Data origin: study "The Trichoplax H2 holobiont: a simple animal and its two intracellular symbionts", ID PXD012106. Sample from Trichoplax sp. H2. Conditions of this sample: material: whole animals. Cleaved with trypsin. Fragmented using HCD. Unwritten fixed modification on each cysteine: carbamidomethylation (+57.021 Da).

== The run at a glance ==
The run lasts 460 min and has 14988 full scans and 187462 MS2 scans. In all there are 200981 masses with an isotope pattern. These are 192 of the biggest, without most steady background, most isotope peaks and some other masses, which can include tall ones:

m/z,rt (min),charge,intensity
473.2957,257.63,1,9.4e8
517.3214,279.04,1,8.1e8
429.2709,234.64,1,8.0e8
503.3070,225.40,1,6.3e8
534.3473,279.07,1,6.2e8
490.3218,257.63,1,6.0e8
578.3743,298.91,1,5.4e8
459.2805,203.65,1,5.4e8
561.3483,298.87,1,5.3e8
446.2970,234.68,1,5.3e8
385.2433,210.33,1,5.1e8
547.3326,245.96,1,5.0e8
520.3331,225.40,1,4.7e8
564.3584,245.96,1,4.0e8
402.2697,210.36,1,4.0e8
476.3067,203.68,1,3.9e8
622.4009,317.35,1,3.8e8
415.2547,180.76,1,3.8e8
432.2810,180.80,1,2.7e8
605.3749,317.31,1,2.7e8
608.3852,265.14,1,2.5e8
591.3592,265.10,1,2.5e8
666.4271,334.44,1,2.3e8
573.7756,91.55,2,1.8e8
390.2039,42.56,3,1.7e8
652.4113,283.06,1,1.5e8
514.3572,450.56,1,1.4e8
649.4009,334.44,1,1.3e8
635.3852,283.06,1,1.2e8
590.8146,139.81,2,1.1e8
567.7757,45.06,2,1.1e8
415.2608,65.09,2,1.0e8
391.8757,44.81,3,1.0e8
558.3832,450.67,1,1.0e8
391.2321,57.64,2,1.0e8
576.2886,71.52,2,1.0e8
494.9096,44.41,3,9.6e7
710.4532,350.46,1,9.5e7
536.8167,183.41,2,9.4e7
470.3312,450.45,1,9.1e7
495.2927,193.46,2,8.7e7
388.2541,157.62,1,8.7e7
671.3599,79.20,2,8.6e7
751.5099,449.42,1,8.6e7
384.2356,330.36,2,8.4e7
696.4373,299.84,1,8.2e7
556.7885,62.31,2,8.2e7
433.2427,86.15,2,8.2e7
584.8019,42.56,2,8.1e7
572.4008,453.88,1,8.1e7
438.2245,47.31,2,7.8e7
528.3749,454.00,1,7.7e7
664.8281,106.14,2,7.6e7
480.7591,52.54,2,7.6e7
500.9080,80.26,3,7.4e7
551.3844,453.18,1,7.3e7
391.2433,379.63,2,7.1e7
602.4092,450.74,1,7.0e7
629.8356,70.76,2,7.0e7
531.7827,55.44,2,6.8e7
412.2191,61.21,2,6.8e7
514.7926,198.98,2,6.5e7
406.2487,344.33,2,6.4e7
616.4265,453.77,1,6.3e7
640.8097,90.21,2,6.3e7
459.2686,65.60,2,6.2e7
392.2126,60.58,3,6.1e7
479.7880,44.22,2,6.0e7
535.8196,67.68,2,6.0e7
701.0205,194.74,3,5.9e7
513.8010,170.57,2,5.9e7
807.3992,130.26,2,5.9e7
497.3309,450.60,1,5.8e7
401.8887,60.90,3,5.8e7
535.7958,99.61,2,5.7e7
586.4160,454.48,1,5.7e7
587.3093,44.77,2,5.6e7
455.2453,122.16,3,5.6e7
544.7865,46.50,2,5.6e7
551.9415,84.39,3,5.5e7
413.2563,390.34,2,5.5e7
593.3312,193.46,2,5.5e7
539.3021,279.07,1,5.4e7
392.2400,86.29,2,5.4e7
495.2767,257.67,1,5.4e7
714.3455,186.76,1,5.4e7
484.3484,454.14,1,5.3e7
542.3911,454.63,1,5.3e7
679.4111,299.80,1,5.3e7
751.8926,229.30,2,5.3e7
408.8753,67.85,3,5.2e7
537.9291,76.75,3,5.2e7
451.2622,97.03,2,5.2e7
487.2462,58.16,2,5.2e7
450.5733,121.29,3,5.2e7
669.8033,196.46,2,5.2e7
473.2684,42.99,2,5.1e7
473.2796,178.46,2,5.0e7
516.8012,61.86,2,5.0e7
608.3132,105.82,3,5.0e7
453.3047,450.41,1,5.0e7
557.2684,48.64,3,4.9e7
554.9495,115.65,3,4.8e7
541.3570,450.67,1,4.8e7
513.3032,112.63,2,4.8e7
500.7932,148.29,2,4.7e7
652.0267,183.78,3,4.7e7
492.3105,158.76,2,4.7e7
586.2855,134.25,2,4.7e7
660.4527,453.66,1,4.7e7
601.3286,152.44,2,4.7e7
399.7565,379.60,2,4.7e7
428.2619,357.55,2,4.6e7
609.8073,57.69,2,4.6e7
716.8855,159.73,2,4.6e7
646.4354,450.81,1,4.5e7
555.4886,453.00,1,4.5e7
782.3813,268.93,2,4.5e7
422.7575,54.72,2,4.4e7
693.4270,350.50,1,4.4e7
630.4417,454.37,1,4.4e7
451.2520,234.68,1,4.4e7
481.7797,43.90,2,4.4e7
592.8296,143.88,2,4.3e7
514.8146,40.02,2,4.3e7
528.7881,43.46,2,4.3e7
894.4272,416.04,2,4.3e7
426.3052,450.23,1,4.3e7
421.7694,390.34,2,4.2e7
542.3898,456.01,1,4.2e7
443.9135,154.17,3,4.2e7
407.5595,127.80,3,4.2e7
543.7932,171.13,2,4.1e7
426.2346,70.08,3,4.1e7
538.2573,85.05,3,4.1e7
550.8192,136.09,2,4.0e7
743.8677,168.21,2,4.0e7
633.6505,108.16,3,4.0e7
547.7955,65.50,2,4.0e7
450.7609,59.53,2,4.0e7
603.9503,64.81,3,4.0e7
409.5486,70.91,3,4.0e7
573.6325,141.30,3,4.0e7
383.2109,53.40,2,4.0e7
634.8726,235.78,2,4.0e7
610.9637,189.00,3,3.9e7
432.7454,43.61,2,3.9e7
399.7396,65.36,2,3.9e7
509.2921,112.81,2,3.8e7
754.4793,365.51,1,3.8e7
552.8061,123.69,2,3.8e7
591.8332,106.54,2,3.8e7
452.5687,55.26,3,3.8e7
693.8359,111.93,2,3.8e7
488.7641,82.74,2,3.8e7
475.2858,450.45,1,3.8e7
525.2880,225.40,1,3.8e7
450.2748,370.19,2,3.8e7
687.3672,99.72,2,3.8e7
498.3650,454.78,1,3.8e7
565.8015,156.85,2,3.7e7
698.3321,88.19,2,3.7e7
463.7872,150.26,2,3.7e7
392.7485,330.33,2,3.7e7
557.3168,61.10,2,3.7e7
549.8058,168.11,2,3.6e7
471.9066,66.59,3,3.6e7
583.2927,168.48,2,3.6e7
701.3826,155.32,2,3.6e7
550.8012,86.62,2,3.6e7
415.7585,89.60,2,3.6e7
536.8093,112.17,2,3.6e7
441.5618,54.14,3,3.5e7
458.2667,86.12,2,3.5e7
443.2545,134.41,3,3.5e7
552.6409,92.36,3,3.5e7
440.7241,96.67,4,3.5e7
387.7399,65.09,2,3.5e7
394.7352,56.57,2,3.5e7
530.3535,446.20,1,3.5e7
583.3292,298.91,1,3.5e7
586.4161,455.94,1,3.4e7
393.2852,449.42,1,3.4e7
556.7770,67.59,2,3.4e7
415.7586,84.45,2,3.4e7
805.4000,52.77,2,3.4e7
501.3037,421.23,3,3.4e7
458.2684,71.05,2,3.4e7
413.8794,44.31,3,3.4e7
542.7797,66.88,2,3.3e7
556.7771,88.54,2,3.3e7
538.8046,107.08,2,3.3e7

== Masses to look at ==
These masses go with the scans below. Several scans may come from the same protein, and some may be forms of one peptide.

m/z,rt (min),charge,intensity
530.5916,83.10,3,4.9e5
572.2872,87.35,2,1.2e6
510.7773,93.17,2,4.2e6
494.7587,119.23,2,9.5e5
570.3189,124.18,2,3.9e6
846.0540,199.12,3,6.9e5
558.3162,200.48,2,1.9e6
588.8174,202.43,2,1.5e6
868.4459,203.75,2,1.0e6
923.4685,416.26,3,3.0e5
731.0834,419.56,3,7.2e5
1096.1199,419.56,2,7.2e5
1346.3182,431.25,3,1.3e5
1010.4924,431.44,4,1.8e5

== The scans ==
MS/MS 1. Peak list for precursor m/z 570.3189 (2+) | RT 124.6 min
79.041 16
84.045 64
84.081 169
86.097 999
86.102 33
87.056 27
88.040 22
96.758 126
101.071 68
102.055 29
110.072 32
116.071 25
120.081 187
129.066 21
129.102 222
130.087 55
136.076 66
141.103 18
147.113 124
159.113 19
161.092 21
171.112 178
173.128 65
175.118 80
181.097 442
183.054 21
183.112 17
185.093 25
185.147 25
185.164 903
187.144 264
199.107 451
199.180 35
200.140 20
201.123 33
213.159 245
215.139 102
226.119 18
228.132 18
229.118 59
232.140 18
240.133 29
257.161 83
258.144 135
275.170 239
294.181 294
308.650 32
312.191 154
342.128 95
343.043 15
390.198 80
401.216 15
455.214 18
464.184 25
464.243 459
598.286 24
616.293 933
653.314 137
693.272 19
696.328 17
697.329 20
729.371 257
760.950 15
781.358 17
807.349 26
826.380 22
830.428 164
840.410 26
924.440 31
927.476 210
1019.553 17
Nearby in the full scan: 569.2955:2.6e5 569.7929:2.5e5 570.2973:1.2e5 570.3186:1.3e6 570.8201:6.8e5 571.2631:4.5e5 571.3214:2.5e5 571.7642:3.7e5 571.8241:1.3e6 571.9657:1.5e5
Peak annotations:
84.045 imm. E-H2O
84.081 imm. K-NH3
86.097 imm. L/I
88.040 imm. D
101.071 imm. Q
102.055 imm. E
129.102 y1-H2O+
130.087 y1-NH3+
147.113 y1+
171.112 internal PT-CO
181.097 internal PT-H2O
185.164 a2+
187.144 internal TI-CO
199.107 internal PT
213.159 b2+
215.139 internal TI
257.161 y2-H2O+
258.144 y2-NH3+
275.170 y2+
294.181 internal LPT-H2O
308.650 y5++
312.191 internal LPT
342.128 internal PED
390.198 y3+
455.214 internal IPED
464.243 y8++
598.286 y5-H2O+
616.293 y5+
653.314 internal PTIPED
729.371 y6+
830.428 y7+
927.476 y8+
Peptide call: VLPTIPEDQK
Probability: 0.99
Source protein: Beta'-coat protein (TRIADDRAFT_26362, B3RZB7, Trichoplax adhaerens)

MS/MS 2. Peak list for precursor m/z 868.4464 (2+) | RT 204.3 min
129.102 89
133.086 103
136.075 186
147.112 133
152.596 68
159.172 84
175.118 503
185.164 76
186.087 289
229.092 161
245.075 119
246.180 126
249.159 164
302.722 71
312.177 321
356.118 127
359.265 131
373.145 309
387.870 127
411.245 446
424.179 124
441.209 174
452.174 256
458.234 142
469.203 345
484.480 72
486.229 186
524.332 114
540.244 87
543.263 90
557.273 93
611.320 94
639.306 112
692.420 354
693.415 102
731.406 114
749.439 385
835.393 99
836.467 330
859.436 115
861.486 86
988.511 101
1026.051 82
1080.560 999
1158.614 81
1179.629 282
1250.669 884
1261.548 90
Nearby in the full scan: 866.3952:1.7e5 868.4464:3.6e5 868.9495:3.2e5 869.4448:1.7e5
Peak annotations:
129.102 y1-H2O+
136.075 imm. Y
147.112 y1+
229.092 internal NN
245.075 internal DE
246.180 y2+
356.118 b4-NH3+
359.265 y3+
373.145 b4+
458.234 a5+
469.203 b5-NH3+
486.229 b5+
540.244 b6-NH3+
557.273 b6+
639.306 b7-NH3+
859.436 precursor-H2O++
1080.560 y10+
1179.629 y11+
1250.669 y12+
Peptide call: GSNNIAVGYDEGSILVK
Probability: 0.90
Source protein: Beta'-coat protein (TRIADDRAFT_26362, B3RZB7, Trichoplax adhaerens)

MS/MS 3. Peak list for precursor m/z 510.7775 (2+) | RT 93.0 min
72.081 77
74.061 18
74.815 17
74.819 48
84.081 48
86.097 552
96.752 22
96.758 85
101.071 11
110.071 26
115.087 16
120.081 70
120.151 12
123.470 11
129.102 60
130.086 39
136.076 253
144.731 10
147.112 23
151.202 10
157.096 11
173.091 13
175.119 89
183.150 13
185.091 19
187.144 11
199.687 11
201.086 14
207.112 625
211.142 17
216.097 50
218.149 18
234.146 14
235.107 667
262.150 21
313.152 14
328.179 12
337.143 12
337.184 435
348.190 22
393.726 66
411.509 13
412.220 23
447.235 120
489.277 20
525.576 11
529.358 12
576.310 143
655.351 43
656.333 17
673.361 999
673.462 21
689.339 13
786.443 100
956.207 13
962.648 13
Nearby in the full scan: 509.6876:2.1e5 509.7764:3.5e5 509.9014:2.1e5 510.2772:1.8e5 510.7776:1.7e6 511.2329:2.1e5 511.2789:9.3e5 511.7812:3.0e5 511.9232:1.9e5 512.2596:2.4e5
Peak annotations:
72.081 imm. V
86.097 imm. L/I
101.071 imm. Q
136.076 imm. Y
157.096 internal PS-CO
175.119 y1+
183.150 internal LP-CO
185.091 internal PS
207.112 a2+
211.142 internal LP
216.097 internal SQ
235.107 b2+
262.150 y2+
313.152 internal PSQ
328.179 y6-H2O++
337.184 y6++
348.190 b3+
393.726 y7++
412.220 internal PSQV
489.277 y4+
576.310 y5+
655.351 y6-H2O+
656.333 y6-NH3+
673.361 y6+
786.443 y7+
Peptide call: AYLPSQVSR
Probability: 0.99
Source protein: Beta'-coat protein (TRIADDRAFT_26362, B3RZB7, Trichoplax adhaerens)

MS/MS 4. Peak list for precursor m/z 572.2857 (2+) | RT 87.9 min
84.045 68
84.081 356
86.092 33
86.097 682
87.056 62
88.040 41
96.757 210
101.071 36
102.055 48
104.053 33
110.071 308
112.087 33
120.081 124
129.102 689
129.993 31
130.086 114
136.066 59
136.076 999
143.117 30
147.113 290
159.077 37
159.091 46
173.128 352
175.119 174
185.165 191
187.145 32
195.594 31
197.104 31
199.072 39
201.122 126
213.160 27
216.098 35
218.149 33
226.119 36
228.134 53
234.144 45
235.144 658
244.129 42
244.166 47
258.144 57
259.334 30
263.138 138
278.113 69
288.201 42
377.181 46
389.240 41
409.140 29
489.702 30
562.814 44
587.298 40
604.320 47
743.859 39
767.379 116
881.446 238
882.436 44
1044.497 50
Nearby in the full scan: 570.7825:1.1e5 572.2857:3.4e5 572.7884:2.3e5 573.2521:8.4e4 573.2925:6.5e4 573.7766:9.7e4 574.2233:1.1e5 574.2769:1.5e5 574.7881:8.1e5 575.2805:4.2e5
Peak annotations:
84.045 imm. E-H2O
84.081 imm. K-NH3
86.097 imm. L/I
87.056 imm. N
102.055 imm. E
129.102 y1-H2O+
130.086 y1-NH3+
136.076 imm. Y
147.113 y1+
216.098 internal NT
235.144 a2+
258.144 y2-H2O+
263.138 b2+
278.113 internal YN
377.181 b3+
389.240 y3+
587.298 y5-NH3+
604.320 y5+
767.379 y6+
881.446 y7+
1044.497 y8+
Peptide call: VYNYNTLEK
Probability: 0.99
Source protein: Beta'-coat protein (TRIADDRAFT_26362, B3RZB7, Trichoplax adhaerens)

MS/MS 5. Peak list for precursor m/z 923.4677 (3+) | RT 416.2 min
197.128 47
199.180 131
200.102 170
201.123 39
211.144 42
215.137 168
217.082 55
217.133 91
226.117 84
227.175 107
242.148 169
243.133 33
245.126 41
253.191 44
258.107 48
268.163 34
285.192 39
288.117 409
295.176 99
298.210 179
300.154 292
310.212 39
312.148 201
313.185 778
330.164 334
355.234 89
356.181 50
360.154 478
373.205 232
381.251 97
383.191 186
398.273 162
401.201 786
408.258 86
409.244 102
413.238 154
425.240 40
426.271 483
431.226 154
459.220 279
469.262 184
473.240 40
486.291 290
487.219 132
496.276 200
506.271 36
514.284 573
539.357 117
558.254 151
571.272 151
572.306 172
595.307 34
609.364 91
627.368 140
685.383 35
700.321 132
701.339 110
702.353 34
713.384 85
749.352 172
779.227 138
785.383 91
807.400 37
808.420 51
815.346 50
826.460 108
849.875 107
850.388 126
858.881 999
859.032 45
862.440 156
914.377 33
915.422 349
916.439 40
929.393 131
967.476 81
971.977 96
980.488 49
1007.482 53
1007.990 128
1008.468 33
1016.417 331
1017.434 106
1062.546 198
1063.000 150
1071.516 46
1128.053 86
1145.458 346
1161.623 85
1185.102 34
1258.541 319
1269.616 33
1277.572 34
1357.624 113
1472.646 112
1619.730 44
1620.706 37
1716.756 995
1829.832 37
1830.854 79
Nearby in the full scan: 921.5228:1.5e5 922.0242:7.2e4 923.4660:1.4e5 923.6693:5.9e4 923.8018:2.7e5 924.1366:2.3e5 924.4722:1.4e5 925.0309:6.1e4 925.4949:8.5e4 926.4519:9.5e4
Peak annotations:
197.128 b2-H2O+
199.180 internal LI-CO
200.102 internal QA
211.144 internal IP
215.137 b2+
217.082 internal TD
217.133 internal PF-CO
227.175 internal LI
242.148 internal IQ
243.133 internal IE
245.126 internal PF
288.117 internal TDA
298.210 internal ALI
300.154 internal DAL
313.185 internal IQA
330.164 b3+
355.234 internal LIQ
360.154 internal PFD
373.205 a4+
383.191 b4-H2O+
401.201 b4+
413.238 internal DALI
426.271 internal ALIQ
459.220 internal PFDV
473.240 internal IPFD
486.291 a5+
496.276 b5-H2O+
514.284 b5+
571.272 y4+
572.306 internal PFDVI
609.364 b6-H2O+
627.368 b6+
700.321 y5+
815.346 y6+
826.460 b8+
849.875 y14-H2O++
858.881 y14++
915.422 y15++
929.393 y7+
1007.482 y17++
1016.417 y8+
1063.000 y18-NH3++
1071.516 y18++
1128.053 y19++
1145.458 y9+
1258.541 y10+
1357.624 y11+
1472.646 y12+
1716.756 y14+
1829.832 y15+
Peptide call: LTDALIQAIIPFDVIESNDEMQHR
Probability: 0.99
Source protein: polynucleotide adenylyltransferase (TRIADDRAFT_30173, B3S6L9, Trichoplax adhaerens)

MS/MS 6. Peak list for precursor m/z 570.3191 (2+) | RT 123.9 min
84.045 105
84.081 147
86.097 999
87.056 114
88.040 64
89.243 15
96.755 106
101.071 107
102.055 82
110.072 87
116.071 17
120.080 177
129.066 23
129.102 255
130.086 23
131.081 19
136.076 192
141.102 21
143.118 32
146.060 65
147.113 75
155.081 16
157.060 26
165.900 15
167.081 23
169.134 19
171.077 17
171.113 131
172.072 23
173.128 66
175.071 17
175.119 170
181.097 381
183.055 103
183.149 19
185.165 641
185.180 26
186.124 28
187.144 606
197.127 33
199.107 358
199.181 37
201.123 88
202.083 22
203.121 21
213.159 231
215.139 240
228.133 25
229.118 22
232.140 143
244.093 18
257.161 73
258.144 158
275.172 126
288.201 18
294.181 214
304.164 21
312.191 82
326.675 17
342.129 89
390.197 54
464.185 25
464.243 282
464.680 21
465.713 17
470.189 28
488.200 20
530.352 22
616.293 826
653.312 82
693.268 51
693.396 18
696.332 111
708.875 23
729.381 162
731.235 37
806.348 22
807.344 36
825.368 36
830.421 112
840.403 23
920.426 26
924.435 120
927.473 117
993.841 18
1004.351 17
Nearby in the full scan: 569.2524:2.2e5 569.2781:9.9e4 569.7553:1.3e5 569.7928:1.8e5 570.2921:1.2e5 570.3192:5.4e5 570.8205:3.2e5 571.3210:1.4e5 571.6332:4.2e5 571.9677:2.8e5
Same precursor as scan 1. Shared peaks include scan 1's y1+, y2+, y3+, y5+, y6+, y7+, y8+ and y8++.
Peak annotations:
84.045 imm. E-H2O
84.081 imm. K-NH3
86.097 imm. L/I
88.040 imm. D
101.071 imm. Q
102.055 imm. E
129.102 y1-H2O+
130.086 y1-NH3+
147.113 y1+
171.113 internal PT-CO
181.097 internal PT-H2O
185.165 a2+
187.144 internal TI-CO
197.127 internal TI-H2O
199.107 internal PT
213.159 b2+
215.139 internal TI
244.093 internal DQ
257.161 y2-H2O+
258.144 y2-NH3+
275.172 y2+
294.181 internal LPT-H2O
312.191 internal LPT
342.129 internal PED
390.197 y3+
464.243 y8++
470.189 internal PEDQ
616.293 y5+
653.312 internal PTIPED
729.381 y6+
830.421 y7+
927.473 y8+
Peptide call: VLPTIPEDQK
Probability: 0.99
Source protein: Beta'-coat protein (TRIADDRAFT_26362, B3RZB7, Trichoplax adhaerens)

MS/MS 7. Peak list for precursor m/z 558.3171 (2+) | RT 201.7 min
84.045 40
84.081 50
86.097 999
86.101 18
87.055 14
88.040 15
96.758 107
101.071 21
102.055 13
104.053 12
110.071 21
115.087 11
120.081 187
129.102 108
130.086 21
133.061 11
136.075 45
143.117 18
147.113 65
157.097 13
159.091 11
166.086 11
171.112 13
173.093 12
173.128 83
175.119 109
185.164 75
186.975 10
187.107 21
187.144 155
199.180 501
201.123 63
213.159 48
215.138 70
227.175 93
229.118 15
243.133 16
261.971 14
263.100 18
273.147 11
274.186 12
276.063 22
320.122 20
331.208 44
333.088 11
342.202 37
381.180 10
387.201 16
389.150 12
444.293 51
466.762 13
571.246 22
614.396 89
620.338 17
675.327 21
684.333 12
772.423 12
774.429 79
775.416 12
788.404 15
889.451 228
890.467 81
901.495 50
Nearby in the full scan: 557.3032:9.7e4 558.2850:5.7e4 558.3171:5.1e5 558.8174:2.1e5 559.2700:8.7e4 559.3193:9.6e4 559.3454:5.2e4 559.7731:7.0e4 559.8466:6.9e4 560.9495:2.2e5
Peak annotations:
84.045 imm. E-H2O
86.097 imm. L/I
102.055 imm. E
175.119 y1+
187.144 a2+
215.138 b2+
675.327 y5+
788.404 y6+
901.495 y7+
Peptide call: TILLEEIER
Probability: 0.85
Source protein: polynucleotide adenylyltransferase (TRIADDRAFT_30173, B3S6L9, Trichoplax adhaerens)

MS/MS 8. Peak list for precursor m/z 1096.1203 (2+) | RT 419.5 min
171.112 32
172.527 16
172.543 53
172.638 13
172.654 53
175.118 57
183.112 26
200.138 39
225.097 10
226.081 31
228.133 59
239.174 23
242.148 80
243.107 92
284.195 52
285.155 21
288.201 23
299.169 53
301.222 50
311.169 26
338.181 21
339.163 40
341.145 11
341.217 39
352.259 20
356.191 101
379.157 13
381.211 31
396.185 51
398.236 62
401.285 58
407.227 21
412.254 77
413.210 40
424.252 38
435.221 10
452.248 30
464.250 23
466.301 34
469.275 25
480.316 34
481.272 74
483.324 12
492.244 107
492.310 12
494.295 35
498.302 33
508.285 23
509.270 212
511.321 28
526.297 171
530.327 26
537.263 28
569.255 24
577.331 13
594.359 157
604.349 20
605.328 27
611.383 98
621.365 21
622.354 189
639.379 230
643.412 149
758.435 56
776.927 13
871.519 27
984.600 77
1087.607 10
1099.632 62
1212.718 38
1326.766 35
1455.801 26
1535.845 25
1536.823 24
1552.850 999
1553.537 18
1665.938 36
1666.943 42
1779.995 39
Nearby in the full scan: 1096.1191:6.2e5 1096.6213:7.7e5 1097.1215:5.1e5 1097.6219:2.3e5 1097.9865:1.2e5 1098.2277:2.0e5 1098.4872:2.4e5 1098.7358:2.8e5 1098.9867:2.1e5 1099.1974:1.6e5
Peak annotations:
171.112 b2+
175.118 y1+
200.138 internal NI-CO
228.133 internal NI
242.148 internal LQ
243.107 internal QN
284.195 b3+
288.201 y2+
299.169 internal GLQ
341.145 internal PEN
356.191 internal LQN
401.285 y3+
412.254 b4+
413.210 internal GLQN
469.275 internal LQNI
498.302 a5+
508.285 b5-H2O+
509.270 b5-NH3+
526.297 b5+
530.327 y4+
569.255 internal PENLD
611.383 a6+
621.365 b6-H2O+
622.354 b6-NH3+
639.379 b6+
643.412 y5+
758.435 y6+
776.927 y13++
871.519 y7+
984.600 y8+
1087.607 precursor-NH3++
1099.632 y9+
1212.718 y10+
1326.766 y11+
1455.801 y12+
1552.850 y13+
1665.938 y14+
1666.943 y14+ iso1
Peptide call: LGLQNIPENLDLLDLELLR
Probability: 0.99
Source protein: polynucleotide adenylyltransferase (TRIADDRAFT_30173, B3S6L9, Trichoplax adhaerens)

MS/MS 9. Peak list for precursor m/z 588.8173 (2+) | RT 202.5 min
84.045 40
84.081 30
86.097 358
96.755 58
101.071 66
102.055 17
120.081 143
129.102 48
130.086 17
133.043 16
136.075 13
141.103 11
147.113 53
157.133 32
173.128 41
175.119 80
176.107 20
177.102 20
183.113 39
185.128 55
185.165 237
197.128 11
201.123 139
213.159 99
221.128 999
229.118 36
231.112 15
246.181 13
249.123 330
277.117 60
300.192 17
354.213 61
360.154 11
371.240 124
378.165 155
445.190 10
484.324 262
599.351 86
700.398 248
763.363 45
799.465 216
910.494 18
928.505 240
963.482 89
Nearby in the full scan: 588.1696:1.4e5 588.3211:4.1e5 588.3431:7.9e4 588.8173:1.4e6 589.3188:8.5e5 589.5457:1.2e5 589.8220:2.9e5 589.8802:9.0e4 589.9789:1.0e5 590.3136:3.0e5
Peak annotations:
84.045 imm. E-H2O
86.097 imm. L/I
102.055 imm. E
120.081 imm. F
173.128 internal VT-CO
175.119 y1+
183.113 internal VT-H2O
197.128 internal PV
201.123 internal VT
221.128 a2+
229.118 internal EV
231.112 b2-H2O+
249.123 b2+
277.117 internal FE
354.213 y3-NH3+
360.154 b3-H2O+
371.240 y3+
378.165 b3+
445.190 internal EVTD
484.324 y4+
599.351 y5+
700.398 y6+
799.465 y7+
910.494 y8-H2O+
928.505 y8+
Peptide call: TFEVTDLPVR
Probability: 0.99
Source protein: Beta'-coat protein (TRIADDRAFT_26362, B3RZB7, Trichoplax adhaerens)

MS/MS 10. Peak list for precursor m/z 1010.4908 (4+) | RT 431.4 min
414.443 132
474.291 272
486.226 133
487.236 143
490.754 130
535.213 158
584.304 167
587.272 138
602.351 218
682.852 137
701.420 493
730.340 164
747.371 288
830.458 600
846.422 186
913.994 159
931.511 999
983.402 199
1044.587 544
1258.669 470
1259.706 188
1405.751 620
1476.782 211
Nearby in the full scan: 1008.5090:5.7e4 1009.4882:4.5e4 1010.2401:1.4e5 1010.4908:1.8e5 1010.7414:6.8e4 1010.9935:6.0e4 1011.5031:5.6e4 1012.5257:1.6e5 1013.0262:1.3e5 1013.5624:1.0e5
Peak annotations:
474.291 y4+
535.213 b4+
602.351 y5+
701.420 y6+
730.340 b6-NH3+
747.371 b6+
830.458 y7+
846.422 b7+
931.511 y8+
1044.587 y9+
1258.669 y11+
1405.751 y12+
1476.782 y13+
Peptide call: YNQEIVVQTPENDESVTEDGIEAAFDVLTEVQEVVK picked at isotope +2
Probability: 0.80
Other candidates: YNQEIVVQTPEN[Deamidated]DESVTEDGIEAAFDVLTEVQEVVK picked at isotope +1 (prob. 0.05)
Either deamidation, or the instrument picked a heavier isotope.
Source protein: Beta'-coat protein (TRIADDRAFT_26362, B3RZB7, Trichoplax adhaerens)

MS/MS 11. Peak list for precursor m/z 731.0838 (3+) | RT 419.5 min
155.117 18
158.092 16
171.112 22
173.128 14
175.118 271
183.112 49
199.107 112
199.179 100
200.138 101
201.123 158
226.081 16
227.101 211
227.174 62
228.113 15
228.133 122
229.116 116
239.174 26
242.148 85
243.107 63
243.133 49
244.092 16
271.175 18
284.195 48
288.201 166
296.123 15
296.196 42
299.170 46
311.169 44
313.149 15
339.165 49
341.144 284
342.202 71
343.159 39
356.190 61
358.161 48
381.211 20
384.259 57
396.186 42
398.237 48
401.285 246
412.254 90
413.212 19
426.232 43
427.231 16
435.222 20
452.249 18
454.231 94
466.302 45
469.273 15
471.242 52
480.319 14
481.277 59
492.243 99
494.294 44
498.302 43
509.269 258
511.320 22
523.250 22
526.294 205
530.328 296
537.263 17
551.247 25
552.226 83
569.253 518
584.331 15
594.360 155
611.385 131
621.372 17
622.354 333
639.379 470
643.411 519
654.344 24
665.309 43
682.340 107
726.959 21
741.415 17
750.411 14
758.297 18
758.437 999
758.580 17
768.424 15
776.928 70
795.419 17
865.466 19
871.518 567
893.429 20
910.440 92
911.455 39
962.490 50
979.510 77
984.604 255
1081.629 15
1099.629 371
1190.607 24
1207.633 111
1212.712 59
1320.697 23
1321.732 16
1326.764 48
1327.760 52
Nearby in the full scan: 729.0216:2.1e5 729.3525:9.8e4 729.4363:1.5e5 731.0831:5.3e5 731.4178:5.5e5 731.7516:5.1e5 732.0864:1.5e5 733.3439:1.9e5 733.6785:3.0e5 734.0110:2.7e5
The same neutral mass as scan 8, at another charge and at about the same time. Recurring here: scan 8's y5+, y6+, y7+, y8+, y9+, y10+, y11+ and y13++.
Peak annotations:
158.092 y1-NH3+
171.112 b2+
175.118 y1+
199.107 internal PE-CO
199.179 internal LL-CO
200.138 internal NI-CO
201.123 internal LD-CO
226.081 internal EN-H2O
227.101 internal PE
227.174 internal LL
228.133 internal NI
229.116 internal LD
242.148 internal LQ
243.107 internal QN
243.133 internal LE
244.092 internal EN
271.175 y2-NH3+
284.195 b3+
288.201 y2+
299.170 internal GLQ
341.144 internal PEN
342.202 internal LDL
343.159 internal NLD
356.190 internal LQN
358.161 internal DLE
384.259 y3-NH3+
401.285 y3+
412.254 b4+
413.212 internal GLQN
454.231 internal NIPE
469.273 internal LQNI
471.242 internal LDLE
498.302 a5+
509.269 b5-NH3+
526.294 b5+
530.328 y4+
569.253 internal PENLD
611.385 a6+
621.372 b6-H2O+
622.354 b6-NH3+
639.379 b6+
643.411 y5+
682.340 internal PENLDL
741.415 y6-NH3+
758.437 y6+
776.928 y13++
865.466 b8+
871.518 y7+
962.490 b9-NH3+
979.510 b9+
984.604 y8+
1099.629 y9+
1190.607 b11-NH3+
1207.633 b11+
1212.712 y10+
1320.697 b12+
1326.764 y11+
1327.760 y11+ iso1
Peptide call: LGLQNIPENLDLLDLELLR
Probability: 0.99
Source protein: polynucleotide adenylyltransferase (TRIADDRAFT_30173, B3S6L9, Trichoplax adhaerens)

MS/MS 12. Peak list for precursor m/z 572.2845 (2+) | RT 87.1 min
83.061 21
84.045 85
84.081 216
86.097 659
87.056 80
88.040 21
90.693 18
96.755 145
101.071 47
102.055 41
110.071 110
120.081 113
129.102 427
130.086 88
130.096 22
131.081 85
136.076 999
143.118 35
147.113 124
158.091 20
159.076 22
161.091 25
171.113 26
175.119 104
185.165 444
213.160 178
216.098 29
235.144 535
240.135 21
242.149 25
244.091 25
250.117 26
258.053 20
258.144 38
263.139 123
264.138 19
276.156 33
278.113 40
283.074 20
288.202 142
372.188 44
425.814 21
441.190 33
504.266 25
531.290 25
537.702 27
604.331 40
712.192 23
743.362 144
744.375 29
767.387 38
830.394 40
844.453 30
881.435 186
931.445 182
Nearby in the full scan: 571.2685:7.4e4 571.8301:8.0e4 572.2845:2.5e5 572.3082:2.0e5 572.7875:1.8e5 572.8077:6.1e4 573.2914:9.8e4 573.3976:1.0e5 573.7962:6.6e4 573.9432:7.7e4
Same precursor as scan 4. The peaks in common include scan 4's b2+, y1+, y5+, y6+ and y7+.
Peak annotations:
84.045 imm. E-H2O
84.081 imm. K-NH3
86.097 imm. L/I
87.056 imm. N
102.055 imm. E
129.102 y1-H2O+
130.086 y1-NH3+
136.076 imm. Y
147.113 y1+
216.098 internal NT
235.144 a2+
250.117 internal YN-CO
258.144 y2-H2O+
263.139 b2+
276.156 y2+
278.113 internal YN
604.331 y5+
767.387 y6+
881.435 y7+
Peptide call: VYNYNTLEK
Probability: 0.90
Source protein: Beta'-coat protein (TRIADDRAFT_26362, B3RZB7, Trichoplax adhaerens)

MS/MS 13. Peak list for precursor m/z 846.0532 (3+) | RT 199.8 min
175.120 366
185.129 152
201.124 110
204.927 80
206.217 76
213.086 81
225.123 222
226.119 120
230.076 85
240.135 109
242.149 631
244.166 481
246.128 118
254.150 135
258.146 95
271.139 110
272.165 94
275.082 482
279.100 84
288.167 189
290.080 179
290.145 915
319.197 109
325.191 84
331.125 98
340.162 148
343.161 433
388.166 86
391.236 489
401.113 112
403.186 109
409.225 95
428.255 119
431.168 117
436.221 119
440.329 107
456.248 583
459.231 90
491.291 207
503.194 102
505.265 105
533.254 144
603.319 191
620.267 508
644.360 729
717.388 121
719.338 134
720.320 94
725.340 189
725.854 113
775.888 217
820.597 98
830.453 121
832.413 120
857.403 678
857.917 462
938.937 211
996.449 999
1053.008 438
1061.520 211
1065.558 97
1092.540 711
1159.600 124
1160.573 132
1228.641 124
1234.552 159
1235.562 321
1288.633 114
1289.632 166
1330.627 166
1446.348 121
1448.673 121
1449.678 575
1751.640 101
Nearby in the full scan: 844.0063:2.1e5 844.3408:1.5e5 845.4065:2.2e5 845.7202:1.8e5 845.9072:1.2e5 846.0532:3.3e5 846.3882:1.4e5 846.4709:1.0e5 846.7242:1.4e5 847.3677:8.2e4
Peak annotations:
175.120 y1+
230.076 internal GGD
271.139 b3+
290.145 y2+
331.125 internal TGGD
388.166 internal NCI
431.168 b4+
503.194 internal NCID
620.267 y6+
719.338 y7+
725.340 y14++
775.888 y15++
832.413 y8+
857.403 y16++
938.937 y17++
996.449 y18++
1053.008 y19++
1092.540 y10+
1449.678 y14+
Peptide call: GVNCIDYYTGGDKPYLVSGADDR picked at isotope +1
Probability: 0.99
Source protein: Beta'-coat protein (TRIADDRAFT_26362, B3RZB7, Trichoplax adhaerens)

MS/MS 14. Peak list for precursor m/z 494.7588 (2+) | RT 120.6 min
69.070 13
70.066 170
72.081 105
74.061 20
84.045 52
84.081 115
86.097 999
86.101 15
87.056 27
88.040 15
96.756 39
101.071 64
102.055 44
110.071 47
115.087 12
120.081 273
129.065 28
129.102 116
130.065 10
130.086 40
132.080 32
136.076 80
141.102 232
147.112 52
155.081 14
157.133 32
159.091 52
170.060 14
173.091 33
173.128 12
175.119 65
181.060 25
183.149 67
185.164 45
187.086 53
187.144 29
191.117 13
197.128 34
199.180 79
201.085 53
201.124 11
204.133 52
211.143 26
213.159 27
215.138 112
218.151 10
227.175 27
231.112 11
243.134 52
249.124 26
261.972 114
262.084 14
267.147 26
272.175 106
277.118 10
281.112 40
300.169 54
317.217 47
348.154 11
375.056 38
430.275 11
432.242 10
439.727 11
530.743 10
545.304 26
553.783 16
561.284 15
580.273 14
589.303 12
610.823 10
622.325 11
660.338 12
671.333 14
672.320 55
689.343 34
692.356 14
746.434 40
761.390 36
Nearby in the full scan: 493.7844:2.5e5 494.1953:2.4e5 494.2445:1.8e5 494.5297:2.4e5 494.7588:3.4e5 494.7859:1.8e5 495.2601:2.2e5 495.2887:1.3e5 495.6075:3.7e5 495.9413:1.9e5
Peak annotations:
84.045 imm. E-H2O
84.081 imm. K-NH3
86.097 imm. L/I
88.040 imm. D
101.071 imm. Q
102.055 imm. E
129.102 y1-H2O+
130.086 y1-NH3+
147.112 y1+
159.091 imm. W
204.133 y2+
272.175 a2+
300.169 b2+
317.217 y3+
432.242 y4+
561.284 y5+
671.333 y6-H2O+
672.320 y6-NH3+
689.343 y6+
Peptide call: LWQEDLGK
Probability: 0.99
Source protein: Beta'-coat protein (TRIADDRAFT_26362, B3RZB7, Trichoplax adhaerens)

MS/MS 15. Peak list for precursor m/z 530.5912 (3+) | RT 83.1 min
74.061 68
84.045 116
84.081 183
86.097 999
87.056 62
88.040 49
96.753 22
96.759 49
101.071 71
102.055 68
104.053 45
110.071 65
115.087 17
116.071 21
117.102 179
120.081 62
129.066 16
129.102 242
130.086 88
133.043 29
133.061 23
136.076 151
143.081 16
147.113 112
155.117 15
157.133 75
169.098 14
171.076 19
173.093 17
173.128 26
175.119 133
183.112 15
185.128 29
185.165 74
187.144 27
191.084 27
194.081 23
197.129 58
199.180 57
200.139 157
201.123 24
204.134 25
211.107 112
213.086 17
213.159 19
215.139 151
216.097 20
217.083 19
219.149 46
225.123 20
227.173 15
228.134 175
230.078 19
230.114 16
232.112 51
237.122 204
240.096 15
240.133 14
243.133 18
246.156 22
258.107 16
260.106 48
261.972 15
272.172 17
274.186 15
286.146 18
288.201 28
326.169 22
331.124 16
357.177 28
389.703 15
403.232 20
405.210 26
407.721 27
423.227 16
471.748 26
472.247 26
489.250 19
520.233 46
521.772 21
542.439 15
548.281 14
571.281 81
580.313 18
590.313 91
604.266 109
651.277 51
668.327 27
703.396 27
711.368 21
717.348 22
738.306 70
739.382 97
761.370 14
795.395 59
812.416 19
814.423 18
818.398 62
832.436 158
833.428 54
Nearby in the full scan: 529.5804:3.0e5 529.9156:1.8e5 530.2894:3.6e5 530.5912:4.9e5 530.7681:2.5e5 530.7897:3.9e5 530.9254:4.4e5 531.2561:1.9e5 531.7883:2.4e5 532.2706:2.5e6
Peak annotations:
74.061 y1++
84.045 imm. E-H2O
84.081 imm. K-NH3
86.097 imm. L/I
87.056 imm. N
88.040 imm. D
102.055 imm. E
104.053 imm. M
129.102 y1-H2O+
130.086 y1-NH3+
147.113 y1+
204.134 y2+
286.146 b5++
405.210 y4+
520.233 y5+
571.281 b5+
651.277 y6+
668.327 b6+
738.306 y7+
739.382 b7+
Peptide call: LGREDPALSMDSNGK
Probability: 0.99
Source protein: Beta'-coat protein (TRIADDRAFT_26362, B3RZB7, Trichoplax adhaerens)
Looks chimeric with: VQEITDNIK/2 at m/z 530.29, with b2+ 228.134, b3+ 357.177, y5+ 590.313, y6+ 703.396, y7+ 832.436

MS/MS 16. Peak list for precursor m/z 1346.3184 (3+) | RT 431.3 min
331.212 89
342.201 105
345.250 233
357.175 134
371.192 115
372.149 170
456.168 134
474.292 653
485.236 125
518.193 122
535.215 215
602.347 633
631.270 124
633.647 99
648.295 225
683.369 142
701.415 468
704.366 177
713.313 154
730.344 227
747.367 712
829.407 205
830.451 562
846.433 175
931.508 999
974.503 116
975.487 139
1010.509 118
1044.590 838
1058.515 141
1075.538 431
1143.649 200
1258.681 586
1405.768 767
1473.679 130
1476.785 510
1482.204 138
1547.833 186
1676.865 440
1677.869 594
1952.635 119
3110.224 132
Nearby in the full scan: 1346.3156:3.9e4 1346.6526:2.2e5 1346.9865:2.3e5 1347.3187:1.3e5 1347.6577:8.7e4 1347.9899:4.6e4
Peak annotations:
342.201 y6-H2O++
345.250 y3+
357.175 internal EVQ
371.192 internal QEI
372.149 internal NQE
456.168 internal PEND
474.292 y4+
485.236 internal NQEI
518.193 b4-NH3+
535.215 b4+
602.347 y5+
631.270 b5-NH3+
648.295 b5+
701.415 y6+
730.344 b6-NH3+
747.367 b6+
829.407 b7-NH3+
830.451 y7+
846.433 b7+
931.508 y8+
974.503 b8+
1044.590 y9+
1058.515 b9-NH3+
1075.538 b9+
1143.649 y10+
1258.681 y11+
1405.768 y12+
1476.785 y13+
1547.833 y14+
1676.865 y15+
1677.869 y15+ iso1
Peptide call: YNQEIVVQTPENDESVTEDGIEAAFDVLTEVQEVVK
Probability: 0.99
Source protein: Beta'-coat protein (TRIADDRAFT_26362, B3RZB7, Trichoplax adhaerens)

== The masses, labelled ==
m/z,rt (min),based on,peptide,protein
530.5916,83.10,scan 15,LGREDPALSMDSNGK,Beta'-coat protein (B3RZB7)
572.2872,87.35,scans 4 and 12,VYNYNTLEK,Beta'-coat protein (B3RZB7)
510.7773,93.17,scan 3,AYLPSQVSR,Beta'-coat protein (B3RZB7)
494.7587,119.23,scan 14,LWQEDLGK,Beta'-coat protein (B3RZB7)
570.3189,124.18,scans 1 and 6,VLPTIPEDQK,Beta'-coat protein (B3RZB7)
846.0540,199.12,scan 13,GVNCIDYYTGGDKPYLVSGADDR picked at isotope +1,Beta'-coat protein (B3RZB7)
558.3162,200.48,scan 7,TILLEEIER,polynucleotide adenylyltransferase (B3S6L9)
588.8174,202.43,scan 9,TFEVTDLPVR,Beta'-coat protein (B3RZB7)
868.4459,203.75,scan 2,GSNNIAVGYDEGSILVK,Beta'-coat protein (B3RZB7)
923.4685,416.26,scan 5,LTDALIQAIIPFDVIESNDEMQHR,polynucleotide adenylyltransferase (B3S6L9)
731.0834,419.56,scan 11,LGLQNIPENLDLLDLELLR,polynucleotide adenylyltransferase (B3S6L9)
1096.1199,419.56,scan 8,LGLQNIPENLDLLDLELLR,polynucleotide adenylyltransferase (B3S6L9)
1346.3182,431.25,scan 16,YNQEIVVQTPENDESVTEDGIEAAFDVLTEVQEVVK,Beta'-coat protein (B3RZB7)
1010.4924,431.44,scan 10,YNQEIVVQTPENDESVTEDGIEAAFDVLTEVQEVVK picked at isotope +2 (uncertain),Beta'-coat protein (B3RZB7)

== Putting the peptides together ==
- Scans 1, 2, 3, 4, 6, 9, 10, 12, 13, 14, 15 and 16: 9 peptides of Beta'-coat protein (TRIADDRAFT_26362, B3RZB7, Trichoplax adhaerens). These scans cover residues 51-60, 82-90, 186-208, 281-312, 489-524, 608-617, 759-767 and 771-778 of its 851 residues.
- Scans 5, 7, 8 and 11: 3 peptides of polynucleotide adenylyltransferase (TRIADDRAFT_30173, B3S6L9, Trichoplax adhaerens). These scans cover residues 4-27, 139-157 and 300-308 of its 405 residues.